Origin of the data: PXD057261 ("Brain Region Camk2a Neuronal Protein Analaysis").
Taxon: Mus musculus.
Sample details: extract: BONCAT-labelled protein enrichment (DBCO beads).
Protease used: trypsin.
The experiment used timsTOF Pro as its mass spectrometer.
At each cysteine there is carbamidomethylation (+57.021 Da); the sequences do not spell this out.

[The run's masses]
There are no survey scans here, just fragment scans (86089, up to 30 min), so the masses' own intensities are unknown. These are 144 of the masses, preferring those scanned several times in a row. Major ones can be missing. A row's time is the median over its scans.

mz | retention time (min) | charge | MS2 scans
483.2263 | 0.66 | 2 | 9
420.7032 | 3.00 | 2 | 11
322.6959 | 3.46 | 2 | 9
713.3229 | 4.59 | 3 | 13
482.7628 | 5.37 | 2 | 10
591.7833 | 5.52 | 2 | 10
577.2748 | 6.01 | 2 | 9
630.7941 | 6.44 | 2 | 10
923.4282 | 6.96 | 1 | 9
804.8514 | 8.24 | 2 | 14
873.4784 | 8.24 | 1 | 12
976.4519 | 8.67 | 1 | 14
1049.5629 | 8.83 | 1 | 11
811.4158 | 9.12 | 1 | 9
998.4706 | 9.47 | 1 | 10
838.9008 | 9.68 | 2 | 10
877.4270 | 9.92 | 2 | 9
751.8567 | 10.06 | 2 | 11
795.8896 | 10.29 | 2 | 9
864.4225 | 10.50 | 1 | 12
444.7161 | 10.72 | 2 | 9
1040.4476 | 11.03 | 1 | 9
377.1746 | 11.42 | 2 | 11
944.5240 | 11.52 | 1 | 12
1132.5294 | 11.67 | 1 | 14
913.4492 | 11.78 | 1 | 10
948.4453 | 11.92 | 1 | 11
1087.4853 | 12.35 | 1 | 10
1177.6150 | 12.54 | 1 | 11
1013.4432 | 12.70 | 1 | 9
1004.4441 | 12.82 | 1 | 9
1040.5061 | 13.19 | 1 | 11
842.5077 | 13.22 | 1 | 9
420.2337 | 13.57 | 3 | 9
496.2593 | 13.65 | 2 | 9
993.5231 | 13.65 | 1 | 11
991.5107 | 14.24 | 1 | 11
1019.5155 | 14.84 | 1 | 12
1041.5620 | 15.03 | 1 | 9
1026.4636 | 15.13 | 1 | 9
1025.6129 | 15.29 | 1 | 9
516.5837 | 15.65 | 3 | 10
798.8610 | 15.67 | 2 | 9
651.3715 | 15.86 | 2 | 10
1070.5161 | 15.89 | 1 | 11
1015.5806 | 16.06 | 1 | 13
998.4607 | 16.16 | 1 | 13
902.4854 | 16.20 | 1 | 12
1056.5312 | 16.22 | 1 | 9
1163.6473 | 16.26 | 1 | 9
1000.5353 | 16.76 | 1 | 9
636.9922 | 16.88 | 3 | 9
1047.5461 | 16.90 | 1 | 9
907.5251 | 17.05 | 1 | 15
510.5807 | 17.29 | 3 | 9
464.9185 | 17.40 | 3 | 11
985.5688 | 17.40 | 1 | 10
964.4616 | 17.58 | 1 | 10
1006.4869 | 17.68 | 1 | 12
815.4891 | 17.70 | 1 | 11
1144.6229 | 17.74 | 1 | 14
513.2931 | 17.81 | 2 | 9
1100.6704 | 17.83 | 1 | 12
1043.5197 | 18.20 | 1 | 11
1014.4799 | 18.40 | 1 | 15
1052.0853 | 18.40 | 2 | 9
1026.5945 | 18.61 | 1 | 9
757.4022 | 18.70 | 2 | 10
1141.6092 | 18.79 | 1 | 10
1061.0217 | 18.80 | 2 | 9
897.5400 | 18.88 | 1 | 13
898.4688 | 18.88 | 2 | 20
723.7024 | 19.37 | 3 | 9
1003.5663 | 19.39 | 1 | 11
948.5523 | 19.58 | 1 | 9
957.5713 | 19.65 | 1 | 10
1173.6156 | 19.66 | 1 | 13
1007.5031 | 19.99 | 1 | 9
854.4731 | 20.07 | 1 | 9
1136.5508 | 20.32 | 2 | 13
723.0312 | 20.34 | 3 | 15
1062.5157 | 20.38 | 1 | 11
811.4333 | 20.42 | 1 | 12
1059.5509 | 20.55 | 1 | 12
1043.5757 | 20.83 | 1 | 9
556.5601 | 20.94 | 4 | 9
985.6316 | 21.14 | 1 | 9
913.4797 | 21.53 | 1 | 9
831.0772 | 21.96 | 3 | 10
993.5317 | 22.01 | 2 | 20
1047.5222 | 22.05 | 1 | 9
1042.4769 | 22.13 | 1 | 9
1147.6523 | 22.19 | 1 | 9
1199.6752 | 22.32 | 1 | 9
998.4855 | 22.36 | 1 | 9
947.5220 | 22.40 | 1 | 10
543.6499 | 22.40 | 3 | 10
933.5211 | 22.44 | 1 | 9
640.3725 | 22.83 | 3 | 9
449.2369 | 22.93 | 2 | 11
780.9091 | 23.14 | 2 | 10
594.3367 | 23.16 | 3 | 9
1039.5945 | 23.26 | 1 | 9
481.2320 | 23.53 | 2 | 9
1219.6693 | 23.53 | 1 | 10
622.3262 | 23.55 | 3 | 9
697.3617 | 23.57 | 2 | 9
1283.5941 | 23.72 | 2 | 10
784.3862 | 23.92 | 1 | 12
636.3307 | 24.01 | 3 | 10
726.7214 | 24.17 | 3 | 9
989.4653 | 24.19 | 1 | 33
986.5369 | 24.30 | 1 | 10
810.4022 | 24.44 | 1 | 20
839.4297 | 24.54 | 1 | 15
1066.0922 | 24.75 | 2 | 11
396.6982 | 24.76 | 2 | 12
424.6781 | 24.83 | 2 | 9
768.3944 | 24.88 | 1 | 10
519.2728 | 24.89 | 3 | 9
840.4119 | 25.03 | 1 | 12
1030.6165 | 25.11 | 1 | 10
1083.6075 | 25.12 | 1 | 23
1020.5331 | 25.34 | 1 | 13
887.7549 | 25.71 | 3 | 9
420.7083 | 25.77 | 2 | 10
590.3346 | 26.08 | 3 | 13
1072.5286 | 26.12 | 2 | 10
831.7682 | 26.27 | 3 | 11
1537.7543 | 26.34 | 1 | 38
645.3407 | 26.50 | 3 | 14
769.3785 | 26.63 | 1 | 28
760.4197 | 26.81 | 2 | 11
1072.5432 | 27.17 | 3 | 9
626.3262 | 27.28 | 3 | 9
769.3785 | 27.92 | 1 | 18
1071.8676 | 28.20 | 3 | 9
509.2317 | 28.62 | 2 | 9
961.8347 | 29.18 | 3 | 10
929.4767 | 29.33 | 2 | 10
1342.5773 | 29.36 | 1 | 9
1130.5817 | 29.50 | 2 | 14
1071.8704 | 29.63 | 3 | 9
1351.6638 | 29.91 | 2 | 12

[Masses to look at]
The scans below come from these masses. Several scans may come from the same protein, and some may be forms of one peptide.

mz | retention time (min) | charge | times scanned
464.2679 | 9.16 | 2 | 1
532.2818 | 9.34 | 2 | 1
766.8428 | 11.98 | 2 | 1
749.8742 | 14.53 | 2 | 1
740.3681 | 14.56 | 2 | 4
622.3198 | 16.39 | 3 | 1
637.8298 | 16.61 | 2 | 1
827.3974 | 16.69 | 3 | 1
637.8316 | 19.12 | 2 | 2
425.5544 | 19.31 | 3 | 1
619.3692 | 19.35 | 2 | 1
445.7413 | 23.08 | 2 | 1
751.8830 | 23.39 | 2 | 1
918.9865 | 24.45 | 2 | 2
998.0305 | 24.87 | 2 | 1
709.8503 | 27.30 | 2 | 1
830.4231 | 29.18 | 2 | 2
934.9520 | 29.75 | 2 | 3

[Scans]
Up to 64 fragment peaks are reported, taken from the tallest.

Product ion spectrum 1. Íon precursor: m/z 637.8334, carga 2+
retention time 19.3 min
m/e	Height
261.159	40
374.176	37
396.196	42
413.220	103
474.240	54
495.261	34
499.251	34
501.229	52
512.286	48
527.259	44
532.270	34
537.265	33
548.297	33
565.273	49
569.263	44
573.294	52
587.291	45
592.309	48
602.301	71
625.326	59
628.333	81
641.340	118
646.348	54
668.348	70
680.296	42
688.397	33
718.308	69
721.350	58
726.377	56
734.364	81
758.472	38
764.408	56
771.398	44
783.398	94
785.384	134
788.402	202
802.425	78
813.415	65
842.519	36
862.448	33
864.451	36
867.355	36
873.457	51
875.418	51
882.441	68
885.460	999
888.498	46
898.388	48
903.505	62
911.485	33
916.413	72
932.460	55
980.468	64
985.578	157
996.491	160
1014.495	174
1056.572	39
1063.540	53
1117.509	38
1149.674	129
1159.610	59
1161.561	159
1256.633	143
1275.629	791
Peaks accounted for:
413.220 → y3 +HTR
512.286 → y4 +V
641.340 → y5 +E
788.402 → y6 +F
885.460 → y7 +P
1014.495 → y8 +E
1161.561 → y9 +F
261.159 → b2 +LF
862.448 → b7
396.196 → y3-NH3
495.261 → y4-NH3
996.491 → y8-H2O
Shortlist: {"LFEPFEVHTR": "high, 99%"}
From: Protein THEM6 (Them6, Q80ZW2)

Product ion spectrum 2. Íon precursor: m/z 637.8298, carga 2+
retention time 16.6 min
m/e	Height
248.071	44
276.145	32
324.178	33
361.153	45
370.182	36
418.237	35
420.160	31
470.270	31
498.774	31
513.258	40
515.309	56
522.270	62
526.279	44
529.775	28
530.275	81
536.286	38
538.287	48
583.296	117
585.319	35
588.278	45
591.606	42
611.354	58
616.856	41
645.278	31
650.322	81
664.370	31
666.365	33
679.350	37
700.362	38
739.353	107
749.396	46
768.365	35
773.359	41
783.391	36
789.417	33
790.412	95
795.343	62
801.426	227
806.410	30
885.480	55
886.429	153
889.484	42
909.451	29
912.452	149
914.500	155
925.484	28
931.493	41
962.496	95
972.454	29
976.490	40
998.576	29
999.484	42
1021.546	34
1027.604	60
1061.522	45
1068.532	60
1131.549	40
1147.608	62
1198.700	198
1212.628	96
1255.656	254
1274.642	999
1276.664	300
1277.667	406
Peaks accounted for:
664.370 → y5
801.426 → y6 +H
914.500 → y7 +L
1027.604 → y8 +L
248.071 → b2 +SC
361.153 → b3 +L
739.353 → b6 +LHQ
370.182 → b6++
886.429 → b7 +F
324.178 → y5-NH3++
585.319 → y9-H2O++
Shortlist: {"SCLLHQFIEK": "high, 99%"}
From: Ras-related protein Rab-4A (Rab4a, P56371)

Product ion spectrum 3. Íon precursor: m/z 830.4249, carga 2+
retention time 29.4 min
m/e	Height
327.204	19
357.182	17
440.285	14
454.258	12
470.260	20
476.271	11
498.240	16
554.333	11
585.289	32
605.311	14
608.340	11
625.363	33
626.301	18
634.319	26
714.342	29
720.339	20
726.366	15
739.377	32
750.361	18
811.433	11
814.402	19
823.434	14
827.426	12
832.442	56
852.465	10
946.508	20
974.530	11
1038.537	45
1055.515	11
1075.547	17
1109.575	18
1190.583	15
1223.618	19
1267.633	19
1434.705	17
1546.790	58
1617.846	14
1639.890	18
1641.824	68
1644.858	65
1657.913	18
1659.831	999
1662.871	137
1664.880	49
Peaks accounted for:
476.271 → y4
605.311 → y5 +E
720.339 → y6 +D
946.508 → y8 +LL
1075.547 → y9 +E
1190.583 → y10 +D
1546.790 → y13 +KDL
357.182 → b3 +[Acetyl]-AKD
470.260 → b4 +L
585.289 → b5 +D
714.342 → b6 +E
827.426 → b7 +L
1055.515 → b9 +LD
1659.831 → p
Shortlist: {"[Acetyl]-AKDLDELLDEVETK": "fairly high, 90%"}
From: Cilia- and flagella-associated protein 418 (Cfap418, Q3UJP5)

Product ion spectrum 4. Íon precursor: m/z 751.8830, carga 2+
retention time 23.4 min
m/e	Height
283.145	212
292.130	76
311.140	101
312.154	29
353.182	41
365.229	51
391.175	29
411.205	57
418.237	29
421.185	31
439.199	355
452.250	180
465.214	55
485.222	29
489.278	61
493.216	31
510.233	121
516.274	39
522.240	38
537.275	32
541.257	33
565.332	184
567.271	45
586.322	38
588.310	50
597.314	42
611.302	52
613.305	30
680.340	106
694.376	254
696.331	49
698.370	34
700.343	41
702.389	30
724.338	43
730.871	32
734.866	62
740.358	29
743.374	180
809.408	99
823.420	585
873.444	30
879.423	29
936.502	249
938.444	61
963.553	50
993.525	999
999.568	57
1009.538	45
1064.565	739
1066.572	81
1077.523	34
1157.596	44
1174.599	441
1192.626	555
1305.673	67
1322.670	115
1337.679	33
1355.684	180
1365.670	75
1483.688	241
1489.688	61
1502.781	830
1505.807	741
Peaks accounted for:
452.250 → y4
565.332 → y5 +L
694.376 → y6 +E
823.420 → y7 +E
936.502 → y8 +L
993.525 → y9 +G
1064.565 → y10 +A
1192.626 → y11 +Q
1355.684 → y12 +Y
311.140 → b2 +FY
439.199 → b3 +Q
510.233 → b4 +A
680.340 → b6 +GL
1174.599 → y11-H2O
1337.679 → y12-H2O
421.185 → b3-H2O
283.145 → a2
411.205 → a3
743.374 → p-NH3++
292.130 → internal YQ
Shortlist: {"FYQAGLEELSFAK": "high, 99%"}
From: Serpin B8 (Serpinb8, O08800)

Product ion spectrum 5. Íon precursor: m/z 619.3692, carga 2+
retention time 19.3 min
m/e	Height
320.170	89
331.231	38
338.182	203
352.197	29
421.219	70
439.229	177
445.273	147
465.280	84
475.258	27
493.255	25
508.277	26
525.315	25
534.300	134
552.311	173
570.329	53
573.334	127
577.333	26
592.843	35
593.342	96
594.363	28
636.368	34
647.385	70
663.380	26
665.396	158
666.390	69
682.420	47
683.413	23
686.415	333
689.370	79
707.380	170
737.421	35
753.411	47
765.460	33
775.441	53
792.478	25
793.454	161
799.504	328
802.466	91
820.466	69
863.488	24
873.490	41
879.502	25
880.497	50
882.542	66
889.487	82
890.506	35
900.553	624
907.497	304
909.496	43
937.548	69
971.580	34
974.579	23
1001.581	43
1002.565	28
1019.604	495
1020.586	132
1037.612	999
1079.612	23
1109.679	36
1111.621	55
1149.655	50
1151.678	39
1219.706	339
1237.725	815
Peaks accounted for:
331.231 → y3 +LAK
445.273 → y4 +N
573.334 → y5 +Q
686.415 → y6 +L
799.504 → y7 +L
900.553 → y8 +T
1037.612 → y9 +H
338.182 → b3 +SIH
439.229 → b4 +T
552.311 → b5 +L
665.396 → b6 +L
793.454 → b7 +Q
907.497 → b8 +N
1020.586 → b9 +L
882.542 → y8-H2O
1019.604 → y9-H2O
320.170 → b3-H2O
421.219 → b4-H2O
534.300 → b5-H2O
647.385 → b6-H2O
775.441 → b7-H2O
889.487 → b8-H2O
1002.565 → b9-H2O
765.460 → a7
879.502 → a8
1237.725 → p
352.197 → internal IHT
465.280 → internal IHTL
Shortlist: {"SIHTLLQNLAK": "high, 99%"}
From: BDNF/NT-3 growth factors receptor (Ntrk2, P15209)

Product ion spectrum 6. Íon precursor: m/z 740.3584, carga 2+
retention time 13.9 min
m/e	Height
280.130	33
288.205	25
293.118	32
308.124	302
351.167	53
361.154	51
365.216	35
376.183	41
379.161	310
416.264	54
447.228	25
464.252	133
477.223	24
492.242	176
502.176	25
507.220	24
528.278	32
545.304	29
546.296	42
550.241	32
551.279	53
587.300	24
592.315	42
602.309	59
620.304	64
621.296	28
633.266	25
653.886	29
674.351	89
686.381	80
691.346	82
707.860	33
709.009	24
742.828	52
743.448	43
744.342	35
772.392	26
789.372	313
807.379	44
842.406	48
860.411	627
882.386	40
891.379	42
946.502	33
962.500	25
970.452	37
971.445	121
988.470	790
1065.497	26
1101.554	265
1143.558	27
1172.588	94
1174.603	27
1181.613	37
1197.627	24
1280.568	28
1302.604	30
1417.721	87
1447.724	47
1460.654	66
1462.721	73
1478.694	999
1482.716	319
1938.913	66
Peaks accounted for:
288.205 → y2 +LR
416.264 → y3 +Q
545.304 → y4 +E
674.351 → y5 +E
789.372 → y6 +D
860.411 → y7 +A
988.470 → y8 +Q
1101.554 → y9 +I
551.279 → y9++
1172.588 → y10 +A
308.124 → b3 +SGY
379.161 → b4 +A
492.242 → b5 +I
620.304 → b6 +Q
691.346 → b7 +A
528.278 → y4-NH3
842.406 → y7-H2O
970.452 → y8-H2O
971.445 → y8-NH3
361.154 → b4-H2O
280.130 → a3
351.167 → a4
464.252 → a5
502.176 → internal DEEQ
Shortlist: {"SGYAIQADEEQLR": "high, 99%"}
From: Nuclear pore complex protein Nup54 (Nup54, Q8BTS4)

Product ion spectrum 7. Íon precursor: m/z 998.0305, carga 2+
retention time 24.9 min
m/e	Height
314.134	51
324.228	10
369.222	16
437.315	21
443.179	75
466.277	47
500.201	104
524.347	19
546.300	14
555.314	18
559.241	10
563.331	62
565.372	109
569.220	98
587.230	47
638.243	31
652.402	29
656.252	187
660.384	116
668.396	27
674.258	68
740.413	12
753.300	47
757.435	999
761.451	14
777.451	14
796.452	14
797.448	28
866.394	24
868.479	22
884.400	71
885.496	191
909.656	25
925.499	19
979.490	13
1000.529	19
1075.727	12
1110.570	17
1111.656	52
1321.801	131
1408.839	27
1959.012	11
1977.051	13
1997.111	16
Peaks accounted for:
369.222 → y3 +PPR
466.277 → y4 +P
563.331 → y5 +P
660.384 → y6 +P
757.435 → y7 +P
885.496 → y8 +Q
1111.656 → y10 +LL
1321.801 → y12 +PL
1408.839 → y13 +S
314.134 → b3 +[Acetyl]-AEA
443.179 → b4 +E
500.201 → b5 +G
587.230 → b6 +S
674.258 → b7 +S
884.400 → b9 +PL
1110.570 → b11 +LL
546.300 → y5-NH3
740.413 → y7-NH3
868.479 → y8-NH3
569.220 → b6-H2O
656.252 → b7-H2O
753.300 → b8-H2O
866.394 → b9-H2O
324.228 → internal PLL
437.315 → internal PLLL
565.372 → internal PLLLQ
Shortlist: {"[Acetyl]-AEAEGSSPLLLQPPPPPPR": "high, 99%"}
From: Transmembrane protein 222 (Tmem222, Q8BVA2)

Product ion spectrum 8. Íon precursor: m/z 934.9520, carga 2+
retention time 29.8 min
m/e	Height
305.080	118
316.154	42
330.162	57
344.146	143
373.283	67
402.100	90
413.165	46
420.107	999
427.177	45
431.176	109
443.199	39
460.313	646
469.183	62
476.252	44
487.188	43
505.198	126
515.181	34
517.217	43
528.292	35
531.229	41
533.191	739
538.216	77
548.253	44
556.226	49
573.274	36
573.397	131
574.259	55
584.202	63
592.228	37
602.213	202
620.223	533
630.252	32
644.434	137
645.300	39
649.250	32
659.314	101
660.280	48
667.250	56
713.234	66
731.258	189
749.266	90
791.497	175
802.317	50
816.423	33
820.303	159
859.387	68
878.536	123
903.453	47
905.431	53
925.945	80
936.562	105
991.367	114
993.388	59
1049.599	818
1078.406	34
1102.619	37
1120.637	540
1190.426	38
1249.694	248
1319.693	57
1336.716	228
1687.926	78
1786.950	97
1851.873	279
Peaks accounted for:
373.283 → y3 +LLK
460.313 → y4 +S
573.397 → y5 +I
644.434 → y6 +A
791.497 → y7 +F
878.536 → y8 +S
1049.599 → y10 +NG
1120.637 → y11 +A
1336.716 → y13 +SE
305.080 → b2 +[Acetyl]-M[Oxidation]D
420.107 → b3 +D
533.191 → b4 +L
620.223 → b5 +S
749.266 → b6 +E
820.303 → b7 +A
991.367 → b9 +NG
1078.406 → b10 +S
1102.619 → y11-H2O
1319.693 → y13-NH3
402.100 → b3-H2O
515.181 → b4-H2O
556.226 → b5-CH4SO
602.213 → b5-H2O
731.258 → b6-H2O
505.198 → a4
592.228 → a5
925.945 → p-H2O++
344.146 → internal DDL
431.176 → internal DDLS
Shortlist: {"[Acetyl]-M[Oxidation]DDLSEANGSFAISLLK": "high, 99%"}
From: Serpin B8 (Serpinb8, O08800)

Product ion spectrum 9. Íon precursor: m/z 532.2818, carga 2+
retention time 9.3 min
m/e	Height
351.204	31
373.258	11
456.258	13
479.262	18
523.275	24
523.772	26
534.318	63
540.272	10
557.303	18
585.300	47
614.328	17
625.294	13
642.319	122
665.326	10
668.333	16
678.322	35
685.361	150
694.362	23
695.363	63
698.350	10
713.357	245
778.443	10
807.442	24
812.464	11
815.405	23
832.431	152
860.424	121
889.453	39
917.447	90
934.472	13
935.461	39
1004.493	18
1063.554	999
Peaks accounted for:
351.204 → y3 +FGK
479.262 → y5 +GA
665.326 → y7 +GE
456.258 → b4
585.300 → b5 +E
642.319 → b6 +G
713.357 → b7 +A
860.424 → b8 +F
917.447 → b9 +G
889.453 → y9-H2O
625.294 → b6-NH3
557.303 → a5
614.328 → a6
685.361 → a7
832.431 → a8
523.275 → p-H2O++
523.772 → p-NH3++
1063.554 → p
Shortlist: {"RELGEGAFGK": "high, 99%"}
From: BDNF/NT-3 growth factors receptor (Ntrk2, P15209) (or a close relative)

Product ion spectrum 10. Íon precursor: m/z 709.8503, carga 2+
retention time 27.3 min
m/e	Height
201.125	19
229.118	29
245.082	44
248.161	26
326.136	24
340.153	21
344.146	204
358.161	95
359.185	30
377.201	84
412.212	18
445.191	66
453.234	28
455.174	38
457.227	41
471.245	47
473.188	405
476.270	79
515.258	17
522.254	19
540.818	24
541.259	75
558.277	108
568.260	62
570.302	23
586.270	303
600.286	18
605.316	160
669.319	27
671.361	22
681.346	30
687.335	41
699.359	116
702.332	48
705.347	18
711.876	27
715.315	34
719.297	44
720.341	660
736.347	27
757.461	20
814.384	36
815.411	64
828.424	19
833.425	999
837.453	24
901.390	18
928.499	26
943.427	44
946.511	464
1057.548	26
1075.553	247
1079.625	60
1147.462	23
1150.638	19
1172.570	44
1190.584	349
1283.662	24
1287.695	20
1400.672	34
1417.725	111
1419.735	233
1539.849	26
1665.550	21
Compared with scan 3, the neutral mass is about 241.15 Da lighter. Shared peaks include that scan's y4, y5, y6, y8, y9 and y10. Moved by the same mass: scan 3's b4 to 229.118 (b2 here), b5 to 344.146 (b3 here), b6 to 473.188 (b4 here), b7 to 586.270 (b5 here), b9 to 814.384 (b7 here).
Peaks accounted for:
248.161 → y2 +TK
377.201 → y3 +E
476.270 → y4 +V
605.316 → y5 +E
720.341 → y6 +D
833.425 → y7 +L
946.511 → y8 +L
1075.553 → y9 +E
1190.584 → y10 +D
229.118 → b2 +DL
344.146 → b3 +D
473.188 → b4 +E
586.270 → b5 +L
699.359 → b6 +L
814.384 → b7 +D
943.427 → b8 +E
702.332 → y6-H2O
815.411 → y7-H2O
928.499 → y8-H2O
1057.548 → y9-H2O
1172.570 → y10-H2O
326.136 → b3-H2O
455.174 → b4-H2O
568.260 → b5-H2O
681.346 → b6-H2O
201.125 → a2
445.191 → a4
558.277 → a5
671.361 → a6
340.153 → internal LDE-H2O
358.161 → internal LDE
457.227 → internal LDEV
471.245 → internal LDEL
Shortlist: {"DLDELLDEVETK": "high, 99%"}
From: Cilia- and flagella-associated protein 418 (Cfap418, Q3UJP5)

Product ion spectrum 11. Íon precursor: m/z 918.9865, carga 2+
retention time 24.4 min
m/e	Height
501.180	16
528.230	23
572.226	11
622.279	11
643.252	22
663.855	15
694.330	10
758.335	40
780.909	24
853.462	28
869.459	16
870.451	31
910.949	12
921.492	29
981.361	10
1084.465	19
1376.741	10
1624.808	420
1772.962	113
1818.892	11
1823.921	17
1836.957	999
Peaks accounted for:
758.335 → y6
1624.808 → y14
869.459 → y15++ +L
853.462 → b8
1836.957 → p
528.230 → internal PSDLD
Shortlist: {"VLPSDLDLLLHM[Oxidation]NNAR": "fairly high, 90%"}
From: Protein THEM6 (Them6, Q80ZW2)

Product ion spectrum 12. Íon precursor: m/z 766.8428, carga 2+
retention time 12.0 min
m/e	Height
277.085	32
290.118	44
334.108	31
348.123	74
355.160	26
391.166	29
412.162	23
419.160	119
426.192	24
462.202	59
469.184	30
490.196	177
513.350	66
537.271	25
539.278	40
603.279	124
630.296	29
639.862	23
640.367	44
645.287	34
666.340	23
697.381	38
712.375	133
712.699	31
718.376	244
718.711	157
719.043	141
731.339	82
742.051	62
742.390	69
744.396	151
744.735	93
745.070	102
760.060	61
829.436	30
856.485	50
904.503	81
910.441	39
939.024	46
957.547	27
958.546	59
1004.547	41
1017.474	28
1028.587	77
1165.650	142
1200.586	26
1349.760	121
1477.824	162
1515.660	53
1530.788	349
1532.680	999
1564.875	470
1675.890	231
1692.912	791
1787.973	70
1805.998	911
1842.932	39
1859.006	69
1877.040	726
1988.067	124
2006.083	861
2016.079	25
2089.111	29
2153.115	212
Peaks accounted for:
412.162 → b3 +[Gln->pyro-Glu]-QYH
469.184 → b4 +G
426.192 → b9-NH3++
1532.680 → p
Shortlist: {"[Gln->pyro-Glu]-QYHGSGGVVM[Oxidation]DVER": "low, 60%", "other": "low, 40%"}
From: Transmembrane protein 222 (Tmem222, Q8BVA2), if the peptide is right
Likely interfering peptide: AAM[Oxidation]EALQSQALHATSQQPLRK (3+, m/z 765.73): b3 290.118, b4 419.160, b5 490.196, y4 513.350, b6 603.279, b7 731.339, y8 957.547, b10 1017.474, y9 1028.587, y10 1165.650, y12 1349.760, y13 1477.824, y15 1692.912, y16 1805.998, y17 1877.040, y18 2006.083, y19 2153.115

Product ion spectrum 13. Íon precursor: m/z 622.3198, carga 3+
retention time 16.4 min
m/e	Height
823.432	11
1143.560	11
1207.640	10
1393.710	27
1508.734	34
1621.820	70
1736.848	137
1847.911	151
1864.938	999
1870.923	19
Peaks accounted for:
823.432 → y7
1207.640 → y10 +REV
1393.710 → y12 +AD
1508.734 → y13 +D
1621.820 → y14 +L
1736.848 → y15 +D
1143.560 → b10
1864.938 → p
Shortlist: {"KDLDADREVTFLEASR": "fairly high, 90%"}
From: Ras-related protein Rab-4A (Rab4a, P56371)

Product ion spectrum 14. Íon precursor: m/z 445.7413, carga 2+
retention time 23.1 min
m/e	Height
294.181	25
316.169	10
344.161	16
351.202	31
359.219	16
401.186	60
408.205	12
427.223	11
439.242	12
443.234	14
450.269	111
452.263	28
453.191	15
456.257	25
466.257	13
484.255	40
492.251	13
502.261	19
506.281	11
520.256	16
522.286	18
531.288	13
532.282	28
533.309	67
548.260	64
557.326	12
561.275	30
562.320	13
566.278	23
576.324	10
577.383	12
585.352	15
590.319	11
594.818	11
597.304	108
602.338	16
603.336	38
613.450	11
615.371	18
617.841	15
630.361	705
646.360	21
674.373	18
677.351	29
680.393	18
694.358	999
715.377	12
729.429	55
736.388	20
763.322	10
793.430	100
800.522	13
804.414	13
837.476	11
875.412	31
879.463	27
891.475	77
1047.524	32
Peaks accounted for:
351.202 → y3 +GFK
450.269 → y4 +V
694.358 → y6 +PM[Oxidation]
793.430 → y7 +V
294.181 → b3 +PVP
597.304 → b6 +M[Oxidation]VG
533.309 → y5-CH4SO
630.361 → y6-CH4SO
729.429 → y7-CH4SO
344.161 → internal VPM[Oxidation]
401.186 → internal PM[Oxidation]VG
443.234 → internal VPM[Oxidation]V
Shortlist: {"PVPM[Oxidation]VGFK": "fairly high, 95%"}
From: Nuclear pore complex protein Nup54 (Nup54, Q8BTS4)

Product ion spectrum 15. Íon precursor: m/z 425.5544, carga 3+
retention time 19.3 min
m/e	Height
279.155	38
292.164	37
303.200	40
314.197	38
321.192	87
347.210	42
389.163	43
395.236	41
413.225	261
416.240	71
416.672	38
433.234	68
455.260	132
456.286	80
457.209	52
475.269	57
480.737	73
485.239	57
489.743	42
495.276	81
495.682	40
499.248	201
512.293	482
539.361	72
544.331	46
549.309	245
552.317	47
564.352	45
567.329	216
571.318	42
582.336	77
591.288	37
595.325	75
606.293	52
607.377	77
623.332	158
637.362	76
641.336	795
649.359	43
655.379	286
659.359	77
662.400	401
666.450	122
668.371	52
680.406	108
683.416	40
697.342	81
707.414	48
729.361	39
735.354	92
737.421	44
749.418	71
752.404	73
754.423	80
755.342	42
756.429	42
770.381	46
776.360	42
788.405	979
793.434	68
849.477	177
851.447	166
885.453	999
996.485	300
The same neutral mass as scan 1, at another charge and at about the same time. The peaks in common include that scan's y3, y4, y5, y6 and y7.
Peaks accounted for:
413.225 → y3 +HTR
512.293 → y4 +V
641.336 → y5 +E
788.405 → y6 +F
885.453 → y7 +P
996.485 → y8-H2O
Shortlist: {"LFEPFEVHTR": "high, 99%"}
From: Protein THEM6 (Them6, Q80ZW2)

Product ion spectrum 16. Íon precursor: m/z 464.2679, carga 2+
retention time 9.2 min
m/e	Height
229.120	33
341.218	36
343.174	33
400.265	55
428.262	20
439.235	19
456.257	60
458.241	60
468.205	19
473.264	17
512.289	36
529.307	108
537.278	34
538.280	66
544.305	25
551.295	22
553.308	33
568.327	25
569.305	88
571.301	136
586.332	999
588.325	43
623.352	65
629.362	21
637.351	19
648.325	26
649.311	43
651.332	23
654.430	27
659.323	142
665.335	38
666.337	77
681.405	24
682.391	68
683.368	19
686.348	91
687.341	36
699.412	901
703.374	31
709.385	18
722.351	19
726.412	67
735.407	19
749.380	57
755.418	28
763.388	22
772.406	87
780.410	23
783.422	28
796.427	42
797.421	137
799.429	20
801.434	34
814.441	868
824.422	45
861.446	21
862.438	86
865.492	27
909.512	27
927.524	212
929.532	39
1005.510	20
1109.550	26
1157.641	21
Peaks accounted for:
400.265 → y3 +RPK
529.307 → y4 +E
586.332 → y5 +G
699.412 → y6 +L
814.441 → y7 +D
229.120 → b2 +LD
569.305 → y5-NH3
681.405 → y6-H2O
682.391 → y6-NH3
796.427 → y7-H2O
797.421 → y7-NH3
927.524 → p
343.174 → internal GER
456.257 → internal LGER
Shortlist: {"LDLGERPK": "high, 99%"}
From: Cilia- and flagella-associated protein 418 (Cfap418, Q3UJP5)

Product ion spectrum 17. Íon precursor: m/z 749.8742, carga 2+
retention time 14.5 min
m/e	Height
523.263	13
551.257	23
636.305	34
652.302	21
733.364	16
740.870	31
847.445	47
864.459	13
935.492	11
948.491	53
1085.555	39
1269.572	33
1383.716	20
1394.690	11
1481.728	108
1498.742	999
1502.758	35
Peaks accounted for:
847.445 → y8
948.491 → y9 +T
1085.555 → y10 +H
1383.716 → y13 +LNA
551.257 → b5
652.302 → b6 +T
864.459 → b8 +VL
935.492 → b9 +A
733.364 → b7-H2O
523.263 → a5
740.870 → p-H2O++
1498.742 → p
Shortlist: {"DLNAHTVLAASCAR": "fairly high, 90%"}
From: Protein THEM6 (Them6, Q80ZW2)

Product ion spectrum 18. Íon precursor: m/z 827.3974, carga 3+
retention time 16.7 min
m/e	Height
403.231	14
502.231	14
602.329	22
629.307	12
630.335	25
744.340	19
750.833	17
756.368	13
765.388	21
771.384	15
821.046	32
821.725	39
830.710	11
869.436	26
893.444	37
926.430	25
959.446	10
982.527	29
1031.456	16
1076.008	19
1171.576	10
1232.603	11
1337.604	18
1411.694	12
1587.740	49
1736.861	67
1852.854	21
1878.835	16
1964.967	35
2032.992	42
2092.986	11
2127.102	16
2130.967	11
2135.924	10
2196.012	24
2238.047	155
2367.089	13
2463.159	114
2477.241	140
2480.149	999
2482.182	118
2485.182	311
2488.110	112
Peaks accounted for:
602.329 → y6
765.388 → y7 +Y
893.444 → y8 +Q
1736.861 → y16
926.430 → y17++ +D
1964.967 → y18 +L
1076.008 → y20++ +GE
2238.047 → y21 +S
2367.089 → y22 +E
629.307 → b6
744.340 → b7 +D
1587.740 → b15
1878.835 → b17 +QY
1337.604 → y13-NH3
959.446 → b18-H2O++
821.725 → p-NH3+++
Shortlist: {"IESGELDPERM[Oxidation]GSGIQYGDAALR": "fairly high, 90%"}
From: Ras-related protein Rab-4A (Rab4a, P56371)

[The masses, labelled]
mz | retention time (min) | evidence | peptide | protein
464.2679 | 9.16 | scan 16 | LDLGERPK | Cfap418
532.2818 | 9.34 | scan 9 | RELGEGAFGK | Ntrk2 (or a close relative)
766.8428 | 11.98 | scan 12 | [Gln->pyro-Glu]-QYHGSGGVVM[Oxidation]DVER (uncertain) | Tmem222, if the peptide is right
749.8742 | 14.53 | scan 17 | DLNAHTVLAASCAR | Them6
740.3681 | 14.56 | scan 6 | SGYAIQADEEQLR | Nup54
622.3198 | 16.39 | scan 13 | KDLDADREVTFLEASR | Rab4a
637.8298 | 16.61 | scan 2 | SCLLHQFIEK | Rab4a
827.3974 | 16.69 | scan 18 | IESGELDPERM[Oxidation]GSGIQYGDAALR | Rab4a
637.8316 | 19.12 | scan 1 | LFEPFEVHTR | Them6
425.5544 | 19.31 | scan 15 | LFEPFEVHTR | Them6
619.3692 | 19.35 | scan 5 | SIHTLLQNLAK | Ntrk2
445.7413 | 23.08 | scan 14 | PVPM[Oxidation]VGFK | Nup54
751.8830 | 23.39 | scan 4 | FYQAGLEELSFAK | Serpinb8
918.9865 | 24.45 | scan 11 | VLPSDLDLLLHM[Oxidation]NNAR | Them6
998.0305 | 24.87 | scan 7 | [Acetyl]-AEAEGSSPLLLQPPPPPPR | Tmem222
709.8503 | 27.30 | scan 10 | DLDELLDEVETK | Cfap418
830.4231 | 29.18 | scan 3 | [Acetyl]-AKDLDELLDEVETK | Cfap418
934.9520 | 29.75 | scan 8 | [Acetyl]-M[Oxidation]DDLSEANGSFAISLLK | Serpinb8

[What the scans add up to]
- Scans 1, 11, 15 and 17: 3 peptides of Protein THEM6 (Them6, Q80ZW2). These scans cover residues 54-69, 93-106 and 113-122 of its 207 residues.
- Scans 2, 13 and 18: 3 peptides of Ras-related protein Rab-4A (Rab4a, P56371). These scans cover residues 27-36, 128-143 and 178-200 of its 218 residues.
- Scans 3, 10 and 16: 3 peptides of Cilia- and flagella-associated protein 418 (Cfap418, Q3UJP5). These scans cover residues 2-15 and 24-31 of its 209 residues.
- Scans 4 and 8: 2 peptides of Serpin B8 (Serpinb8, O08800). These scans cover residues 1-17 and 111-123 of its 374 residues.
- Scans 5 and 9: 2 peptides of BDNF/NT-3 growth factors receptor (Ntrk2, P15209). These scans cover residues 541-550 and 801-811 of its 821 residues. 1 of the peptides could also come from a close relative.
- Scans 6 and 14: 2 peptides of Nuclear pore complex protein Nup54 (Nup54, Q8BTS4). These scans cover residues 327-334 and 402-414 of its 510 residues.